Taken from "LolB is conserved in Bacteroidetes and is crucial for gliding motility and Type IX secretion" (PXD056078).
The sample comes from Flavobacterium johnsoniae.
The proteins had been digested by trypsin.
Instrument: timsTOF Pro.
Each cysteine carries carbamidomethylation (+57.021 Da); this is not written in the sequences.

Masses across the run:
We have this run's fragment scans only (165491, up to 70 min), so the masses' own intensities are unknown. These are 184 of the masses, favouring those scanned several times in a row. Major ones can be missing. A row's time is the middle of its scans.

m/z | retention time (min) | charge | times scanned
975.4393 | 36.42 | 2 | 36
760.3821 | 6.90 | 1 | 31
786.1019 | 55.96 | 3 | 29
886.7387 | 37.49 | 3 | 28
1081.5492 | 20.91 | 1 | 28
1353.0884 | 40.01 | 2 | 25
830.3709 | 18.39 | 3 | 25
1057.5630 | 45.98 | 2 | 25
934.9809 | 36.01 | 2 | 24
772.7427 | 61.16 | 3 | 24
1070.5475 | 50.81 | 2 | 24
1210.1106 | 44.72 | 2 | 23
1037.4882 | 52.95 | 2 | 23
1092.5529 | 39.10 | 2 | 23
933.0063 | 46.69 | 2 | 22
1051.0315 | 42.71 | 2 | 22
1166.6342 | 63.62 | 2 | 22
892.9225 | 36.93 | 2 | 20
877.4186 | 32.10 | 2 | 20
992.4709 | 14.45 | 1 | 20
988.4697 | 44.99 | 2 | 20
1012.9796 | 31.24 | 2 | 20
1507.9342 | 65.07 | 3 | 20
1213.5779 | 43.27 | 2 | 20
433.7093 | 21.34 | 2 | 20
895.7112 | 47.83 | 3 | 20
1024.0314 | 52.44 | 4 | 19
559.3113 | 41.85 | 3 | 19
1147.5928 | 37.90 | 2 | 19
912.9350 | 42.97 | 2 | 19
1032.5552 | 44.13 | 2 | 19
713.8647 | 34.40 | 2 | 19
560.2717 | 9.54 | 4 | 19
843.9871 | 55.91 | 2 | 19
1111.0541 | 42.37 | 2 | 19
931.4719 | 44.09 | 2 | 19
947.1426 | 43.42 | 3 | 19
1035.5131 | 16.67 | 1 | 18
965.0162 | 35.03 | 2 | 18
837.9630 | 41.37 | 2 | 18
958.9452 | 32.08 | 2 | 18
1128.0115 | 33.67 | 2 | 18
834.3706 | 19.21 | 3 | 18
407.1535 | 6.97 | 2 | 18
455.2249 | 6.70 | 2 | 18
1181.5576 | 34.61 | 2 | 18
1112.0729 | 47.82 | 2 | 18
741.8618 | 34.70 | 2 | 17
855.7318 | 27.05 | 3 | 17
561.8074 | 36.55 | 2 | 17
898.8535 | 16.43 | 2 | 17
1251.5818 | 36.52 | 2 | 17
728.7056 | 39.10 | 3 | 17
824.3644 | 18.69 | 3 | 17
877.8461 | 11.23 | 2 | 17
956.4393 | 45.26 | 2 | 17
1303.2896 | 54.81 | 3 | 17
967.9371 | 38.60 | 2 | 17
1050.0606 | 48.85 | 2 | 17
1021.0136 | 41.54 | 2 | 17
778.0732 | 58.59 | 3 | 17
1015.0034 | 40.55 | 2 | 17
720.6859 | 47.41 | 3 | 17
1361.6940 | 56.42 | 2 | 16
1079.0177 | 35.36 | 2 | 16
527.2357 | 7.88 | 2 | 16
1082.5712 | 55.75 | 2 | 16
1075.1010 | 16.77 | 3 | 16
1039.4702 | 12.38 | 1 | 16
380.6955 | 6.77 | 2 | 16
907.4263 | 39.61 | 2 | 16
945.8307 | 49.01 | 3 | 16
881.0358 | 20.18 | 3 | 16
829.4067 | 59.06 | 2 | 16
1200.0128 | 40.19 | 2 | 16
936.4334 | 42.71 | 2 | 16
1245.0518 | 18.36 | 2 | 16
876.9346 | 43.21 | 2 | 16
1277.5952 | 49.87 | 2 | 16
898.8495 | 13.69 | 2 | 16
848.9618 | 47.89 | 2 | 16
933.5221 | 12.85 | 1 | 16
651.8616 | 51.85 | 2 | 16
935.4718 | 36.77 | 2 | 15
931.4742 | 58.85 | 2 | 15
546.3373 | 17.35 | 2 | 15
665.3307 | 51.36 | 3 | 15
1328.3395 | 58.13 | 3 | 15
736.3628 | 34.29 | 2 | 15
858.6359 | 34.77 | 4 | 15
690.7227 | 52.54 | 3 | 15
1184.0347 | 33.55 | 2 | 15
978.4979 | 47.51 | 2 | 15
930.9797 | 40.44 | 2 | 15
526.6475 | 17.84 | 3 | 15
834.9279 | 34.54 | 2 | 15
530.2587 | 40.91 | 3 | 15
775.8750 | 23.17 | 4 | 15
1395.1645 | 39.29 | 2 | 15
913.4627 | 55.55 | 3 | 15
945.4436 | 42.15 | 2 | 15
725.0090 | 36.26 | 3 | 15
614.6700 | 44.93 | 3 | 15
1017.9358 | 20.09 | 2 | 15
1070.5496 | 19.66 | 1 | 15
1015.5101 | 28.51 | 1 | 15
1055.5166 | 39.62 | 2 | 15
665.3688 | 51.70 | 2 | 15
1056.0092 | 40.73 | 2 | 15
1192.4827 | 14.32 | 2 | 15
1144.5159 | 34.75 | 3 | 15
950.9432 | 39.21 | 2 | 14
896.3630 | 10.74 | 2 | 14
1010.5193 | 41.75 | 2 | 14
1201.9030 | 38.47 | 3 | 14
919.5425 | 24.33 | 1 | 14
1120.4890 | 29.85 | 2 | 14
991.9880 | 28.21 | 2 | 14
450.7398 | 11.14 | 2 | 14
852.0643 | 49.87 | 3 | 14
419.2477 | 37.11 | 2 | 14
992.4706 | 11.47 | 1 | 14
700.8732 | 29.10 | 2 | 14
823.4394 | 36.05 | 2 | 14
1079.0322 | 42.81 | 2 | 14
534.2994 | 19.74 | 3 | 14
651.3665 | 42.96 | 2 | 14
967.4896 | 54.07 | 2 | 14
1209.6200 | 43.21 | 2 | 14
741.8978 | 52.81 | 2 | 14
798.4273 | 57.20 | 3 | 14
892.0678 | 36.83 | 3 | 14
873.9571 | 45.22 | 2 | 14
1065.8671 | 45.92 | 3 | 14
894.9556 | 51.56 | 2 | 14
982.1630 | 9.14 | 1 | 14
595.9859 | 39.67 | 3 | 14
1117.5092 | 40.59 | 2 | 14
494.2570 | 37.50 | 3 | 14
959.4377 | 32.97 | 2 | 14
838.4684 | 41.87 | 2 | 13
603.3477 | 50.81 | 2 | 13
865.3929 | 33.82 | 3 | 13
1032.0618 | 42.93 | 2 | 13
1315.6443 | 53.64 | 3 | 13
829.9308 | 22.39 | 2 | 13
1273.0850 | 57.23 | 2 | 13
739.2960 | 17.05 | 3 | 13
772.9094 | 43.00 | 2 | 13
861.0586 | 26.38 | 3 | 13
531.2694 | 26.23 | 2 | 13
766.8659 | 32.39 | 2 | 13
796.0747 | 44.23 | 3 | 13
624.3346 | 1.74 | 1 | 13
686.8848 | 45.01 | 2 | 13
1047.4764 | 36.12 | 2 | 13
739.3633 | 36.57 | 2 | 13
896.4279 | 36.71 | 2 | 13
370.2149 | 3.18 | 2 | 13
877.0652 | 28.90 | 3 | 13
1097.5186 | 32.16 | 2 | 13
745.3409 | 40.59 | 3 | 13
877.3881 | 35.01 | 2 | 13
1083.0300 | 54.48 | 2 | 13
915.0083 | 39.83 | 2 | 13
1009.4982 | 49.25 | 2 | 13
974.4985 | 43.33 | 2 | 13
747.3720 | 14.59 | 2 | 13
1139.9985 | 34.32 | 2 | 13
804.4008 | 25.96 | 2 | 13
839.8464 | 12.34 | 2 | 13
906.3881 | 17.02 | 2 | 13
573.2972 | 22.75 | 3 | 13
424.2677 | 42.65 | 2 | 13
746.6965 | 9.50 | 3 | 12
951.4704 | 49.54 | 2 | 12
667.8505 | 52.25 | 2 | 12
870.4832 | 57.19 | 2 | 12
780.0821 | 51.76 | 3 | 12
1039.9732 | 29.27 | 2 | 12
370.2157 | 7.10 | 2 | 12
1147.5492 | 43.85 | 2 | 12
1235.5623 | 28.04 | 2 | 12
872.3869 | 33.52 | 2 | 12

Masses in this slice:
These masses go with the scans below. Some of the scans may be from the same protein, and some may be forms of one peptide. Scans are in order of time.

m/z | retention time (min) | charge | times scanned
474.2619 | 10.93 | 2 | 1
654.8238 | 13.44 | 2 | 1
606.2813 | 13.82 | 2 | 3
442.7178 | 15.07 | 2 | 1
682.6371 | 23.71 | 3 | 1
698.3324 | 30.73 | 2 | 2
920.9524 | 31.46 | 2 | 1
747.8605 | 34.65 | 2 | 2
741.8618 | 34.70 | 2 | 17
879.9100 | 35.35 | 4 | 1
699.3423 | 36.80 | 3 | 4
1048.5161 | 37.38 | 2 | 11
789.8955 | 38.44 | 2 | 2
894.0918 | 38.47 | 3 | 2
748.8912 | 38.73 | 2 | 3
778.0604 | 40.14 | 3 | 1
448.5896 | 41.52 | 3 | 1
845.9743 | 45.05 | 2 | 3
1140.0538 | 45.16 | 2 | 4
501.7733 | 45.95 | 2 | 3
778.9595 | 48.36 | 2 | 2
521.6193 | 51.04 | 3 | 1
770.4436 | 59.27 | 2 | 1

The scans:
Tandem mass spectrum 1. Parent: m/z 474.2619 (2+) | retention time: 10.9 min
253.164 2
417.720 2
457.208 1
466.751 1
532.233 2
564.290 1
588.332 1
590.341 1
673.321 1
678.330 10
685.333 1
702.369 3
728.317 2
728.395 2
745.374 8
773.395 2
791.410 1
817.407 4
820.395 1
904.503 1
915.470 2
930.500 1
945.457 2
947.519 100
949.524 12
Likeliest peptide: IRNGFNAR
Estimated probability: 0.99
Protein: TonB-dependent receptor (Fjoh_4785, A5FAJ0)
Interpreted peaks:
253.164 b2-17
417.720 y7^2
564.290 y5
588.332 b5
678.330 y6
685.333 b6-17
702.369 b6
773.395 b7
817.407 y7-17
947.519 precursor

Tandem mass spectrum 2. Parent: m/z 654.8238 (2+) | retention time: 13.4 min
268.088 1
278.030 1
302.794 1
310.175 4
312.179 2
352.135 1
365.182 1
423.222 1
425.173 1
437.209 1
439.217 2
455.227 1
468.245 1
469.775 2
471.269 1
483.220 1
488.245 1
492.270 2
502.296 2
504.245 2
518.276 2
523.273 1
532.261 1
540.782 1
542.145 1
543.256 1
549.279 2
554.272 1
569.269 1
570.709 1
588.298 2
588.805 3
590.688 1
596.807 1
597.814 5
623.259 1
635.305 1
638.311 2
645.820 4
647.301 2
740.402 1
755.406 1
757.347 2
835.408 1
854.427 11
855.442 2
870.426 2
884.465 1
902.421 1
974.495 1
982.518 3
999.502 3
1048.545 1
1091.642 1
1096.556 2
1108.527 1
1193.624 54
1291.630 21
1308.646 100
Likeliest peptide: DPNKSNTLEYK
Estimated probability: 0.99
Protein: TonB-dependent receptor (Fjoh_4785, A5FAJ0)
Interpreted peaks:
310.175 y2
437.209 b4-18
439.217 y3
455.227 b4
588.298 y10-18^2
588.805 y10-17^2
645.820 precursor-18^2
757.347 b7
854.427 y7
870.426 b8
982.518 y8
1096.556 y9
1193.624 y10
1308.646 precursor

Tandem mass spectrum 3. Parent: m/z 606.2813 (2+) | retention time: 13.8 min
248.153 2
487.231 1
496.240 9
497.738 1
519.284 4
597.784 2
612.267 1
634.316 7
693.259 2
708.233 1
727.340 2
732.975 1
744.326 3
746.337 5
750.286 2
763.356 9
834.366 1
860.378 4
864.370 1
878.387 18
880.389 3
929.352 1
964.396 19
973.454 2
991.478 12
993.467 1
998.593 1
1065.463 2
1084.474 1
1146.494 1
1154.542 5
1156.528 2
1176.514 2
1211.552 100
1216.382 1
Likeliest peptide: GYLDEDRDTK
Estimated probability: 0.99
Protein: TonB-dependent receptor (Fjoh_4785, A5FAJ0)
Interpreted peaks:
487.231 y8-18^2
496.240 y8^2
519.284 y4
634.316 y5
693.259 b6
746.337 y6-17
763.356 y6
860.378 y7-18
878.387 y7
964.396 b8
973.454 y8-18
991.478 y8
1065.463 b9
1154.542 y9
1211.552 precursor

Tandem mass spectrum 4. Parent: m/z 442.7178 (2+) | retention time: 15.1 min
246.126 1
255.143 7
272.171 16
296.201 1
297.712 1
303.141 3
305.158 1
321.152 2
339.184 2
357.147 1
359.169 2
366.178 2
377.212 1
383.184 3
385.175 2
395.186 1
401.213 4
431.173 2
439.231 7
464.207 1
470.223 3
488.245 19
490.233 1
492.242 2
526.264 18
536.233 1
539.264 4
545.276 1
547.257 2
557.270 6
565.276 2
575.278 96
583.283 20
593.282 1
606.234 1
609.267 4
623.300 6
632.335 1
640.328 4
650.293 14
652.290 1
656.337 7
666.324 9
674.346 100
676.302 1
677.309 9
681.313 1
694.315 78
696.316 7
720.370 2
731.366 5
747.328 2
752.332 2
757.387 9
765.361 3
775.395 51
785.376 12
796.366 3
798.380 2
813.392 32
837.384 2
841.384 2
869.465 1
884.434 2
Likeliest peptide: AFT[-18.0106]GSTYR
Estimated probability: 0.85
Protein: TonB-dependent receptor (Fjoh_4785, A5FAJ0)
Interpreted peaks:
359.169 b4
439.231 y3
526.264 y4
547.257 b6
565.276 y5-18
583.283 y5
666.324 y6
796.366 y7-17
813.392 y7
884.434 precursor

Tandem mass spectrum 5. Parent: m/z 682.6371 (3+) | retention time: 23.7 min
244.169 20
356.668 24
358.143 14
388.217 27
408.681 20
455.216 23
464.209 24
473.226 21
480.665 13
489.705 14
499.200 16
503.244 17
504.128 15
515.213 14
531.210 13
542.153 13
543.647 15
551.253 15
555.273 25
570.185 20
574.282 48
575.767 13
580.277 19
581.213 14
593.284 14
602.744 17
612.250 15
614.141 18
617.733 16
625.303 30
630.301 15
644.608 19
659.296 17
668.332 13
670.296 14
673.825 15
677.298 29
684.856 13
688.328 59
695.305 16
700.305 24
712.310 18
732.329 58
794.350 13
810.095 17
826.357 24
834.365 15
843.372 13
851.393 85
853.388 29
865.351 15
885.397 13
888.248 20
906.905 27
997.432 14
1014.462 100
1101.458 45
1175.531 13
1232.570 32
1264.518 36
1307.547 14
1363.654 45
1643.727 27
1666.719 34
Likeliest peptide: TNEGGGLTNTSYYNADGSPK
Estimated probability: 0.90
Protein: TonB-dependent receptor (Fjoh_4785, A5FAJ0)
Interpreted peaks:
244.169 y2
388.217 y4
503.244 y5
515.213 int(TSYY)
551.253 y10^2
574.282 y6
688.328 y7
700.305 y13-18^2
826.357 b9-18
834.365 y8-17
851.393 y8
906.905 y18-18^2
997.432 y9-17
1014.462 y9

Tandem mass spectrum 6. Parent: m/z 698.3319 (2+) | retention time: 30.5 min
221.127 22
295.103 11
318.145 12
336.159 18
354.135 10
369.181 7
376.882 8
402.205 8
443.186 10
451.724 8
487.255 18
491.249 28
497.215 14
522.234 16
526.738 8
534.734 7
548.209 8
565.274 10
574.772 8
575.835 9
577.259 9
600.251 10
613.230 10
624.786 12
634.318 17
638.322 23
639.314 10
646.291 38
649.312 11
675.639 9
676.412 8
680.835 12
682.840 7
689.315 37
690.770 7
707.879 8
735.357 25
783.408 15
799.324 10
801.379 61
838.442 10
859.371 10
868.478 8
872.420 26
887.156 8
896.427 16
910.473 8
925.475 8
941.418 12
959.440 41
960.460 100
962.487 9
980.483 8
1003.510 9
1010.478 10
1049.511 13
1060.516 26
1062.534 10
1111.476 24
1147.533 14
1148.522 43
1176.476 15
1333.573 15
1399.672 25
Likeliest peptide: TFSTSAYFENTK
Estimated probability: 0.99
Protein: TonB-dependent receptor (Fjoh_4785, A5FAJ0)
Interpreted peaks:
221.127 a2
318.145 b3-18
336.159 b3
491.249 y4
522.234 y9-17^2
565.274 y10-18^2
577.259 b6-18
638.322 y5
689.315 precursor-18^2
801.379 y6
872.420 y7
941.418 y8-18
959.440 y8
1060.516 y9
1147.533 y10

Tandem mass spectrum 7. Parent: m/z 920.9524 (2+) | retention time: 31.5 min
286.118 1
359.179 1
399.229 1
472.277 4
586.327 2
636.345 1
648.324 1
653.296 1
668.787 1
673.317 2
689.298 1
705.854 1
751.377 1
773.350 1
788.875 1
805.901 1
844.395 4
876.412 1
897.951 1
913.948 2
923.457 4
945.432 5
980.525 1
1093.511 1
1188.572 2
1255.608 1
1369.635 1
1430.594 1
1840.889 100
Likeliest peptide: TEKLNYFTTAGYNYR
Estimated probability: 0.90
Protein: TonB-dependent receptor (Fjoh_4785, A5FAJ0)
Interpreted peaks:
472.277 b4
586.327 b5
805.901 y13^2
844.395 y7
945.432 y8
1369.635 y11
1840.889 precursor

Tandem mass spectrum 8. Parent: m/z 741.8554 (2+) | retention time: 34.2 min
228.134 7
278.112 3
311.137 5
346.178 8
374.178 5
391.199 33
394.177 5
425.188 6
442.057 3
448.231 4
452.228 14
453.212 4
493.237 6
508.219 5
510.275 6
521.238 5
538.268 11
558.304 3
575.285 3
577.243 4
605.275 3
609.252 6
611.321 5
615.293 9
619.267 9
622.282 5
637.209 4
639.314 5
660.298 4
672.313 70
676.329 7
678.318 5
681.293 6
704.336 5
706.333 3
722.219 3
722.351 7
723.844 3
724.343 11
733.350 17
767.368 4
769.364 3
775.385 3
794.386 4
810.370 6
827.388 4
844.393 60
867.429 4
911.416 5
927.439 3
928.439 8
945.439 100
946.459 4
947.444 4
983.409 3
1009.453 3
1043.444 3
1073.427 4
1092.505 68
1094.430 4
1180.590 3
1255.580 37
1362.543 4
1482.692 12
Relative to scan 7, this peptide measures about 358.19 Da lighter. The peaks in common include scan 7's y7 and y8. Shifted by that mass: scan 7's b5 to 228.134 (b2 here).
Likeliest peptide: LNYFTTAGYNYR
Estimated probability: 0.99
Protein: TonB-dependent receptor (Fjoh_4785, A5FAJ0)
Interpreted peaks:
228.134 b2
278.112 int(NY)
374.178 b3-17
391.199 b3
452.228 y3
510.275 a4
521.238 b4-17
538.268 b4
611.321 a5
615.293 y4
622.282 b5-17
639.314 b5
672.313 y5
722.351 b6-18
733.350 precursor-17^2
794.386 b7-17
844.393 y7
927.439 y8-18
945.439 y8
1092.505 y9
1255.580 y10

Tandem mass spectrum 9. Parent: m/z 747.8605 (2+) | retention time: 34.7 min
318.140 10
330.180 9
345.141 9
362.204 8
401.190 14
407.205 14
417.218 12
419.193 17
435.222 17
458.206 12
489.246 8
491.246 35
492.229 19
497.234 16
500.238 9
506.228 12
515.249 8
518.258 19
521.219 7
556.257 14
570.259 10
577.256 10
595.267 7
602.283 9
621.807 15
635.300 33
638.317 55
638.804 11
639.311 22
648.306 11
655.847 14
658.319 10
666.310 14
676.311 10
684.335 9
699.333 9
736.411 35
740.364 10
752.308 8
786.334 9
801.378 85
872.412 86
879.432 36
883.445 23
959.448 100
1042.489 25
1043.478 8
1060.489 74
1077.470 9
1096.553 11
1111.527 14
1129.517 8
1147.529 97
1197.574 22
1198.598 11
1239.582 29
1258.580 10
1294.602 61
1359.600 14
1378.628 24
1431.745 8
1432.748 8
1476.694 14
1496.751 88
Compared with scan 6, this peptide measures about 99.06 Da heavier. The peaks in common include that scan's y4, y5, y6, y7, y8 and y10. Shifted by that mass: that scan's b3 to 435.222 (b4 here).
Likeliest peptide: VTFSTSAYFENTK
Estimated probability: 0.99
Protein: TonB-dependent receptor (Fjoh_4785, A5FAJ0)
Interpreted peaks:
330.180 b3-18
345.141 int(ENT)
362.204 y3
401.190 y6^2
417.218 b4-18
435.222 b4
491.246 y4
518.258 b5-18
638.317 y5
638.804 y11-18^2
801.378 y6
872.412 y7
959.448 y8
1042.489 y9-18
1043.478 y9-17
1060.489 y9
1129.517 y10-18
1147.529 y10
1294.602 y11
1378.628 y12-17

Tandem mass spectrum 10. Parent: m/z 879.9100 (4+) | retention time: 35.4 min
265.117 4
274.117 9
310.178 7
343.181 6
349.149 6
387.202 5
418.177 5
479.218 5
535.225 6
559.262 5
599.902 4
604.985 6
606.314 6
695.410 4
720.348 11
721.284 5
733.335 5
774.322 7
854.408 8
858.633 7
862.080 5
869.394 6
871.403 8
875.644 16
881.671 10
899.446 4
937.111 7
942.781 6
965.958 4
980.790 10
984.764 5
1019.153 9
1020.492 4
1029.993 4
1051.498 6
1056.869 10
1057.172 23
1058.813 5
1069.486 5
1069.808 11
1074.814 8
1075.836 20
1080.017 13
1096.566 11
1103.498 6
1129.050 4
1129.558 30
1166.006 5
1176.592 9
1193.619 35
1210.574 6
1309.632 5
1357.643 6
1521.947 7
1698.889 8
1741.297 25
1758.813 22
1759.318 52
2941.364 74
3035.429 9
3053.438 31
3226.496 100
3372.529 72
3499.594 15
Against scan 2, this peptide measures about 2207.98 Da heavier. Recurring here: that scan's y2, y9 and y10.
Likeliest peptide: GSFGDLNNEYYVTDENYVKDPNKSNTLEYK
Estimated probability: 0.90
Protein: TonB-dependent receptor (Fjoh_4785, A5FAJ0)
Interpreted peaks:
274.117 b3-18
310.178 y2
349.149 b4
479.218 int(YVTD)
559.262 b6-18
604.985 y15^3
875.644 precursor-17^4
942.781 y23^3
980.790 y24^3
1020.492 y17-17^2
1069.808 b28^3
1075.836 y27^3
1096.566 y9
1129.050 y19^2
1176.592 y10-17
1193.619 y10
1210.574 y20^2
1698.889 y14
1758.813 precursor^2
1759.318 precursor^2+i
3035.429 y25-18
3053.438 y25
3372.529 y28

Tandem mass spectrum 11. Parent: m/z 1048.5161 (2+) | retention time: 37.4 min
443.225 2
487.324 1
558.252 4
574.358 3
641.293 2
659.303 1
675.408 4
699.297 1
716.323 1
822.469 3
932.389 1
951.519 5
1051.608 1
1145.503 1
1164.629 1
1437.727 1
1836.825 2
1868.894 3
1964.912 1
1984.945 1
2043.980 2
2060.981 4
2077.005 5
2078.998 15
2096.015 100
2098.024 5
Likeliest peptide: LNNTDTGSENVEFTSNLIK
Estimated probability: 0.99
Protein: TonB-dependent receptor (Fjoh_4785, A5FAJ0)
Interpreted peaks:
443.225 b4
487.324 y4
558.252 b5
574.358 y5
641.293 b6-18
659.303 b6
675.408 y6
699.297 b7-17
716.323 b7
822.469 y7
932.389 b9
951.519 y8
1145.503 b11
1164.629 y10
1437.727 y13
1836.825 b17
1868.894 y17
1964.912 y18-18
2096.015 precursor

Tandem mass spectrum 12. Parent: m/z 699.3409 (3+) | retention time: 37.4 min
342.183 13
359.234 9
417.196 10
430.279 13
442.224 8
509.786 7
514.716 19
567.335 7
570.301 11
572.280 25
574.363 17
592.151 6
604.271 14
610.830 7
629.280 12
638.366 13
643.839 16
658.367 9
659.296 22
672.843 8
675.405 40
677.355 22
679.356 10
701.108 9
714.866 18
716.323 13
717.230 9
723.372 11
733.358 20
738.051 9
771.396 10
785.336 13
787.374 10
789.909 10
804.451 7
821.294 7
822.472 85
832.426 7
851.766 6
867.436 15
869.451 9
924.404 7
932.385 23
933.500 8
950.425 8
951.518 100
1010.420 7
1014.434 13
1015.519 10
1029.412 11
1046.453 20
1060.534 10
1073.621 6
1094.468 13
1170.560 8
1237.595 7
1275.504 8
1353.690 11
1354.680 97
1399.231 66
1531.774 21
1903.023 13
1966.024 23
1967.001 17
Same neutral mass as scan 11, at another charge and at about the same time. The peaks in common include scan 11's b6, b7, b9, y5, y6, y7 and y8.
Likeliest peptide: LNNTDTGSENVEFTSNLIK
Estimated probability: 0.99
Protein: TonB-dependent receptor (Fjoh_4785, A5FAJ0)
Interpreted peaks:
342.183 b3
574.363 y5
658.367 y6-17
659.296 b6
675.405 y6
716.323 b7
785.336 b8-18
804.451 y7-18
822.472 y7
932.385 b9
933.500 y8-18
951.518 y8
1029.412 b10-17
1046.453 b10
Probably mixed in: LDKDNFVKNEQLPIEFNDAHAALR, 4+, precursor 700.11. Ions: y4 430.279, y5 567.335, b6 733.358, b7 832.426, y12 1353.690, y17 1966.024

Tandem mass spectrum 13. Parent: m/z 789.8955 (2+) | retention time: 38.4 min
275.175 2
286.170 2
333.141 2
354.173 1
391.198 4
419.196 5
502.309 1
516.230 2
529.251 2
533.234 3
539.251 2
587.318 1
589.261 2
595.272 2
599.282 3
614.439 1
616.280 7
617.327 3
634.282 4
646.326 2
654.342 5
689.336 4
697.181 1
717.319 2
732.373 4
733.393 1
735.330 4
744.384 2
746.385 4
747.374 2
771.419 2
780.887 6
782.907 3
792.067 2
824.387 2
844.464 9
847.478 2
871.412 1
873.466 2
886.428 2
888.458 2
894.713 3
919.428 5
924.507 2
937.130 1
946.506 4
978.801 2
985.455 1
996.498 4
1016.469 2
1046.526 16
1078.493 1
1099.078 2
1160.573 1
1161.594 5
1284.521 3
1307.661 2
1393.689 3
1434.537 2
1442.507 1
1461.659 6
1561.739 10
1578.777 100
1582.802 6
Likeliest peptide: SPSFNTTLNDQVQK
Estimated probability: 0.99
Protein: TonB-dependent receptor (Fjoh_4785, A5FAJ0)
Interpreted peaks:
275.175 y2
391.198 a4
419.196 b4
533.234 b5
616.280 b6-18
617.327 y5
634.282 b6
654.342 y11^2
689.336 y12-17^2
717.319 b7-18
735.330 b7
746.385 y13^2
780.887 precursor-18^2
844.464 y7
1160.573 y10
1307.661 y11
1578.777 precursor

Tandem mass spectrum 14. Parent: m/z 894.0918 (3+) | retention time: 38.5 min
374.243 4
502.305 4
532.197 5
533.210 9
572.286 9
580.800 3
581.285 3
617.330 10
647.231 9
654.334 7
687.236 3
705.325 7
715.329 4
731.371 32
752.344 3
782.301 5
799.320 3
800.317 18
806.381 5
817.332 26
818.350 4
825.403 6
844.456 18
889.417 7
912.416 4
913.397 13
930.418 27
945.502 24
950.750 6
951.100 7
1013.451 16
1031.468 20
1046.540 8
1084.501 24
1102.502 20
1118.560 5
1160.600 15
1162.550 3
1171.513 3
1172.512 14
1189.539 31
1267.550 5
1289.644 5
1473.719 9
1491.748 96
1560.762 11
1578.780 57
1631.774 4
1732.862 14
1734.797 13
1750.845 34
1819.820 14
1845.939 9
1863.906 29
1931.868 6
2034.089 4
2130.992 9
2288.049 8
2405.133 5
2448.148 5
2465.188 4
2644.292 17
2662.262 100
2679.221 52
Compared with scan 13, this peptide measures about 1101.48 Da heavier. Shared peaks include scan 13's y5, y7 and y11^2.
Likeliest peptide: NTDNSDGIITASPSFNTTLNDQVQK
Estimated probability: 0.99
Protein: TonB-dependent receptor (Fjoh_4785, A5FAJ0)
Interpreted peaks:
374.243 y3
502.305 y4
532.197 b5
572.286 y10-17^2
580.800 y10^2
617.330 y5
647.231 b6
654.334 y11^2
731.371 y6
799.320 b8-18
800.317 b8-17
817.332 b8
825.403 y15^2
844.456 y7
912.416 b9-18
913.397 b9-17
930.418 b9
945.502 y8
1013.451 b10-18
1031.468 b10
1046.540 y9
1084.501 b11-18
1102.502 b11
1118.560 y21^2
1160.600 y10
1171.513 b12-18
1172.512 b12-17
1189.539 b12
1289.644 y11-18
1473.719 y13-18
1491.748 y13
1560.762 y14-18
1578.780 y14
1732.862 y16-18
1750.845 y16
1819.820 b18-17
1845.939 y17-18
2448.148 y23-17
2465.188 y23

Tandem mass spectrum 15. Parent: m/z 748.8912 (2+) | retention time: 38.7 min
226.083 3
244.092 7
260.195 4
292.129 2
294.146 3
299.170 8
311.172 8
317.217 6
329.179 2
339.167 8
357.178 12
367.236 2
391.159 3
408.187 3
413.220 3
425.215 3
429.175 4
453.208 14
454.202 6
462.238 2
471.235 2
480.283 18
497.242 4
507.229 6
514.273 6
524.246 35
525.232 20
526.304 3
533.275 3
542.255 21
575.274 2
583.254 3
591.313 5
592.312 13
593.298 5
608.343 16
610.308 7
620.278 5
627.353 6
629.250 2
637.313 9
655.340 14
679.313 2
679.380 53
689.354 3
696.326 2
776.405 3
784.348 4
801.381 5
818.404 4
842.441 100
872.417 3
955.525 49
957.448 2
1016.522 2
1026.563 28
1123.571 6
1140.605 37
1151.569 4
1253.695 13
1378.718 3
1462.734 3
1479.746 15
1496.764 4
Likeliest peptide: ENINALYAQYGLK
Estimated probability: 0.99
Protein: TonB-dependent receptor (Fjoh_4785, A5FAJ0)
Interpreted peaks:
226.083 b2-18
244.092 b2
260.195 y2
292.129 int(QY)
299.170 int(INA)
317.217 y3
329.179 a3
339.167 b3-18
357.178 b3
453.208 b4-18
454.202 b4-17
462.238 int(NALY)
480.283 y4
524.246 b5-18
525.232 b5-17
542.255 b5
591.313 y5-17
608.343 y5
627.353 y11^2
655.340 b6
679.380 y6
801.381 b7-17
818.404 b7
842.441 y7
872.417 b8-17
955.525 y8
1026.563 y9
1123.571 y10-17
1140.605 y10
1253.695 y11

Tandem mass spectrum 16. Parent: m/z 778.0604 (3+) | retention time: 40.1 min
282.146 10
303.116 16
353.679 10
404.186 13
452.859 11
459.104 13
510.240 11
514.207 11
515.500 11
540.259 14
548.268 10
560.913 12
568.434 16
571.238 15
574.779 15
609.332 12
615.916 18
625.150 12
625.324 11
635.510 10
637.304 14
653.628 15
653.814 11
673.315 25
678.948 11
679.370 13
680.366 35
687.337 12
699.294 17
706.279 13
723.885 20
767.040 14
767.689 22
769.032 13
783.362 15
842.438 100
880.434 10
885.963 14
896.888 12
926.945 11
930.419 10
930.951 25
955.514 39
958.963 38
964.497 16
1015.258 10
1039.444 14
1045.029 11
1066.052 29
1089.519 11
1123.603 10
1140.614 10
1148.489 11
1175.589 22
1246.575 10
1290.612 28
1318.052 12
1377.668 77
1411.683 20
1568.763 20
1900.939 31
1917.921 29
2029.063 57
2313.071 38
Relative to scan 15, this peptide measures about 835.39 Da heavier. Recurring here: that scan's y6, y7, y8 and y10. Moved by the same mass: that scan's b5 to 1377.668 (b12 here).
Likeliest peptide: SNTLEYKENINALYAQYGLK
Estimated probability: 0.90
Protein: TonB-dependent receptor (Fjoh_4785, A5FAJ0)
Interpreted peaks:
540.259 b9^2
653.814 b11^2
679.370 y6
842.438 y7
885.963 y15-17^2
926.945 b16^2
955.514 y8
1066.052 y18^2
1140.614 y10
1377.668 b12

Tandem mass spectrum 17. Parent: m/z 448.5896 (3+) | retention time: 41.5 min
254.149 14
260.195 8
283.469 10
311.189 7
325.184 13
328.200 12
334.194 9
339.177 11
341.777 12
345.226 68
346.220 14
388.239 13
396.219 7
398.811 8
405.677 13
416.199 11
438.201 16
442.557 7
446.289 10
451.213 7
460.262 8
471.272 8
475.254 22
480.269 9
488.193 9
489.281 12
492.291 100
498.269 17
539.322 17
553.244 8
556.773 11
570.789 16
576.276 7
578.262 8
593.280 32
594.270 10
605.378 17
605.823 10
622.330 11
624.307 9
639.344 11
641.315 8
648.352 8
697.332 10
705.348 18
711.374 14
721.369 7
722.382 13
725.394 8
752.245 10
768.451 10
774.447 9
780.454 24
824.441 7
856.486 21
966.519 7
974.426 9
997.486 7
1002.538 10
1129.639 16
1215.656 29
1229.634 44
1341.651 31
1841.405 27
Likeliest peptide: VNKFSYLFGLR
Estimated probability: 0.99
Protein: TonB-dependent receptor (Fjoh_4785, A5FAJ0)
Interpreted peaks:
325.184 b3-17
328.200 y3-17
345.226 y3
471.272 b4-18
489.281 b4
492.291 y4
605.378 y5
721.369 b6-18
768.451 y6
1002.538 y8

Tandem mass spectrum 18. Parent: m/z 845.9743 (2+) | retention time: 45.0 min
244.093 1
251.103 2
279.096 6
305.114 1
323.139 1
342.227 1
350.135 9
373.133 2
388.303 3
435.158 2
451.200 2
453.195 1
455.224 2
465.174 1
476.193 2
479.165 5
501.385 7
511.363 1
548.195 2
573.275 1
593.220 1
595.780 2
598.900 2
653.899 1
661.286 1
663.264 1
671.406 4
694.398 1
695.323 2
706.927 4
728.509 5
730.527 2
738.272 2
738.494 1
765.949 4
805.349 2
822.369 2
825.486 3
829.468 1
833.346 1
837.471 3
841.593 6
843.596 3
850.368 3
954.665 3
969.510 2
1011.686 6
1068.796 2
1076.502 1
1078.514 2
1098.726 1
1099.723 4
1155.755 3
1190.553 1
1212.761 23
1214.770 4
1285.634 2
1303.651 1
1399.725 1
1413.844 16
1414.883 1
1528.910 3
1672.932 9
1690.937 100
Likeliest peptide: YDAEGGSGIINIILKK
Estimated probability: 0.99
Protein: TonB-dependent receptor (Fjoh_4785, A5FAJ0)
Interpreted peaks:
244.093 int(EGG)
251.103 a2
279.096 b2
350.135 b3
373.133 int(DAEG)
501.385 y4
593.220 b6
671.406 y13^2
706.927 y14^2
728.509 y6
837.471 precursor-17^2
841.593 y7
850.368 b9
954.665 y8
1011.686 y9
1098.726 y10
1155.755 y11
1190.553 b12
1212.761 y12
1285.634 b13-18
1303.651 b13
1399.725 b14-17
1690.937 precursor

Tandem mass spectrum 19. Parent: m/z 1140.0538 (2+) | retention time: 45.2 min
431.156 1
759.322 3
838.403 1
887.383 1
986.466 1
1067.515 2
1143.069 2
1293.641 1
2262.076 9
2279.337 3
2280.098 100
Likeliest peptide: WEDTNIQVNLLDNSQFNTK
Estimated probability: 0.90
Protein: TonB-dependent receptor (Fjoh_4785, A5FAJ0)
Interpreted peaks:
431.156 b3
759.322 b6
838.403 y7
887.383 b7
986.466 b8
1293.641 y11

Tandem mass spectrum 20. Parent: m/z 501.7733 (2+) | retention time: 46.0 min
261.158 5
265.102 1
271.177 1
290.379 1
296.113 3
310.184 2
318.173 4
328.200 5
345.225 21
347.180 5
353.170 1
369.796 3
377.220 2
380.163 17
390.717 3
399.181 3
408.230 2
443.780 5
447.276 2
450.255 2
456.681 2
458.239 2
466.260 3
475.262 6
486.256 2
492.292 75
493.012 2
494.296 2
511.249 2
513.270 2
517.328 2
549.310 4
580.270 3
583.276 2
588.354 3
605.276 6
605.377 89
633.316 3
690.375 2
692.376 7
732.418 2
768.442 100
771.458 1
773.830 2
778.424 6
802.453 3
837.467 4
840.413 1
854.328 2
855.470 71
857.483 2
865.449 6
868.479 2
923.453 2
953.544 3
Against scan 17, this peptide measures about 341.21 Da lighter. The peaks in common include scan 17's y3, y4, y5 and y6.
Likeliest peptide: FSYLFGLR
Estimated probability: 0.99
Protein: TonB-dependent receptor (Fjoh_4785, A5FAJ0)
Interpreted peaks:
261.158 int(LF)
271.177 y2-17
328.200 y3-17
345.225 y3
380.163 b3-18
475.262 y4-17
492.292 y4
511.249 b4
588.354 y5-17
605.377 y5
768.442 y6
837.467 y7-18
855.470 y7

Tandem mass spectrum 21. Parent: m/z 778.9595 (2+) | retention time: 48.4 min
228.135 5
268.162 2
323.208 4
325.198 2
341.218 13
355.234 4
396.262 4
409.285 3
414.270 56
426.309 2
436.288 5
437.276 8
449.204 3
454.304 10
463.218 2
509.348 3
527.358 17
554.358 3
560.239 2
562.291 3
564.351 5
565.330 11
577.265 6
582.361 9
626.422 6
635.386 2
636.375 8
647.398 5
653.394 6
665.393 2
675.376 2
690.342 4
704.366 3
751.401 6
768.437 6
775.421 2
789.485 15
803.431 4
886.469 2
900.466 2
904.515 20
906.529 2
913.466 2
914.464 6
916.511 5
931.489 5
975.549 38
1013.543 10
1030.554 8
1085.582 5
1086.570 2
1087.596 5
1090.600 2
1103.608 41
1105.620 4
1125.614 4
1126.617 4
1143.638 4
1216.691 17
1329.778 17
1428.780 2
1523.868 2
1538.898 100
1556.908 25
Likeliest peptide: QVLLQADYVLPLGK
Estimated probability: 0.99
Protein: TonB-dependent receptor (Fjoh_4785, A5FAJ0)
Interpreted peaks:
228.135 b2
323.208 b3-18
341.218 b3
355.234 int(LLQ)
396.262 y4-18
414.270 y4
426.309 a4
436.288 b4-18
437.276 b4-17
449.204 int(ADYV)
454.304 b4
527.358 y5
564.351 b5-18
565.330 b5-17
582.361 b5
626.422 y6
635.386 b6-18
636.375 b6-17
653.394 b6
665.393 y12^2
751.401 b7-17
789.485 y7
904.515 y8
914.464 b8-17
931.489 b8
975.549 y9
1030.554 b9
1086.570 y10-17
1103.608 y10
1126.617 b10-17
1143.638 b10
1216.691 y11
1329.778 y12
1556.908 precursor

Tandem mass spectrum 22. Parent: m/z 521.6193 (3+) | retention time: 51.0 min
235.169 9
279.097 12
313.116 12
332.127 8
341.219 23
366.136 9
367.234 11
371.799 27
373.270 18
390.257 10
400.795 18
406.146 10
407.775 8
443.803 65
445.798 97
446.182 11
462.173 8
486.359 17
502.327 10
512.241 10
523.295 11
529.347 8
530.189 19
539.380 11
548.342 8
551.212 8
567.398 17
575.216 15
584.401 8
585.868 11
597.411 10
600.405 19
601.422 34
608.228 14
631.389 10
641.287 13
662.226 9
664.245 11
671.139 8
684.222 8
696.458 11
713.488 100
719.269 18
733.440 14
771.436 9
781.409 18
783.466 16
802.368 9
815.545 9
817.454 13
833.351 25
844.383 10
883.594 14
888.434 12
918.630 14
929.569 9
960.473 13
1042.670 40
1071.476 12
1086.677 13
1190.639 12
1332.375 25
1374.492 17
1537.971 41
Compared with scan 18, this peptide measures about 128.10 Da lighter. Shared peaks include scan 18's b2. Moved by the same mass: that scan's y6 to 600.405 (y5 here), y7 to 713.488 (y6 here), y9 to 883.594 (y8 here).
Likeliest peptide: YDAEGGSGIINIILK
Estimated probability: 0.90
Protein: TonB-dependent receptor (Fjoh_4785, A5FAJ0)
Interpreted peaks:
235.169 y4-17^2
279.097 b2
486.359 y4
600.405 y5
696.458 y6-17
713.488 y6
883.594 y8

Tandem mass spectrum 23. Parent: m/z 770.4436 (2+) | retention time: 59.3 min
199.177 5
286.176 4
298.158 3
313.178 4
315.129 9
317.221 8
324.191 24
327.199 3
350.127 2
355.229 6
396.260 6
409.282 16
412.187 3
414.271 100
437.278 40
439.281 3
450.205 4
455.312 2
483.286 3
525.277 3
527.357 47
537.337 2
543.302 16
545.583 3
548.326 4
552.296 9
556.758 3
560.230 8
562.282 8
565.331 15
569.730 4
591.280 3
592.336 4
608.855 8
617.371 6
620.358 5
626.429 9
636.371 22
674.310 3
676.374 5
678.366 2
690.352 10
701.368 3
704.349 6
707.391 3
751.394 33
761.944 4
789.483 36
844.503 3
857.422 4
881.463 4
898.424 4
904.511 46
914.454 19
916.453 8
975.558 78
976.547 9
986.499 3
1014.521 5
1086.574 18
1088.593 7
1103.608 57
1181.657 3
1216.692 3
Relative to scan 21, this peptide measures about 17.03 Da lighter. Shared peaks include scan 21's y4, y5, y6, y7, y8, y9, y10 and y11. Moved by the same mass: that scan's b3 to 324.191, b4 to 437.278, b5 to 565.331, b6 to 636.371, b8 to 914.454.
Likeliest peptide: [-17.0265]-QVLLQADYVLPLGK
Estimated probability: 0.99
Protein: TonB-dependent receptor (Fjoh_4785, A5FAJ0)
Interpreted peaks:
315.129 int(QAD)
317.221 y3
324.191 b3
396.260 y4-18
409.282 a4
414.271 y4
437.278 b4
527.357 y5
537.337 a5
543.302 y10-18^2
565.331 b5
608.855 y11^2
626.429 y6
636.371 b6
751.394 b7
761.944 precursor-17^2
789.483 y7
904.511 y8
914.454 b8
975.558 y9
1086.574 y10-17
1103.608 y10
1216.692 y11

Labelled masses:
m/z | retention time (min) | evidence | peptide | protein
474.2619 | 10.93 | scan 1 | IRNGFNAR | TonB-dependent receptor (A5FAJ0)
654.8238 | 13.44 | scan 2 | DPNKSNTLEYK | TonB-dependent receptor (A5FAJ0)
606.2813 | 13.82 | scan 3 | GYLDEDRDTK | TonB-dependent receptor (A5FAJ0)
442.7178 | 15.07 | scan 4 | AFT[-18.0106]GSTYR | TonB-dependent receptor (A5FAJ0)
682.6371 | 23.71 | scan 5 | TNEGGGLTNTSYYNADGSPK | TonB-dependent receptor (A5FAJ0)
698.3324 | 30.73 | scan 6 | TFSTSAYFENTK | TonB-dependent receptor (A5FAJ0)
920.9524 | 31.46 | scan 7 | TEKLNYFTTAGYNYR | TonB-dependent receptor (A5FAJ0)
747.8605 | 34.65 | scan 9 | VTFSTSAYFENTK | TonB-dependent receptor (A5FAJ0)
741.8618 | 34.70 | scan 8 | LNYFTTAGYNYR | TonB-dependent receptor (A5FAJ0)
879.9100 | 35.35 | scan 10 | GSFGDLNNEYYVTDENYVKDPNKSNTLEYK | TonB-dependent receptor (A5FAJ0)
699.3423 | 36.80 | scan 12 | LNNTDTGSENVEFTSNLIK | TonB-dependent receptor (A5FAJ0)
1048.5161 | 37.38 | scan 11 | LNNTDTGSENVEFTSNLIK | TonB-dependent receptor (A5FAJ0)
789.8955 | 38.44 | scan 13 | SPSFNTTLNDQVQK | TonB-dependent receptor (A5FAJ0)
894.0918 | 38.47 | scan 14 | NTDNSDGIITASPSFNTTLNDQVQK | TonB-dependent receptor (A5FAJ0)
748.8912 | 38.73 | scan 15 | ENINALYAQYGLK | TonB-dependent receptor (A5FAJ0)
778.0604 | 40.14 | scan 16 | SNTLEYKENINALYAQYGLK | TonB-dependent receptor (A5FAJ0)
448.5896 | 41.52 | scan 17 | VNKFSYLFGLR | TonB-dependent receptor (A5FAJ0)
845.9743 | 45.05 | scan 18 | YDAEGGSGIINIILKK | TonB-dependent receptor (A5FAJ0)
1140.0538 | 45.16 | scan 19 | WEDTNIQVNLLDNSQFNTK | TonB-dependent receptor (A5FAJ0)
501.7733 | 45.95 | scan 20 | FSYLFGLR | TonB-dependent receptor (A5FAJ0)
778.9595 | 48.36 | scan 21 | QVLLQADYVLPLGK | TonB-dependent receptor (A5FAJ0)
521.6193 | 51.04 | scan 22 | YDAEGGSGIINIILK | TonB-dependent receptor (A5FAJ0)
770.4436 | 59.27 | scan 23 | [-17.0265]-QVLLQADYVLPLGK | TonB-dependent receptor (A5FAJ0)

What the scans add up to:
- Scans 1, 2, 3, 4, 5, 6, 7, 8, 9, 10, 11, 12, 13, 14, 15, 16, 17, 18, 19, 20, 21, 22 and 23: 21 peptides of TonB-dependent receptor (Fjoh_4785, A5FAJ0). These scans cover residues 218-233, 263-307, 309-316, 356-382, 400-438, 448-520 and 595-607 of its 822 residues.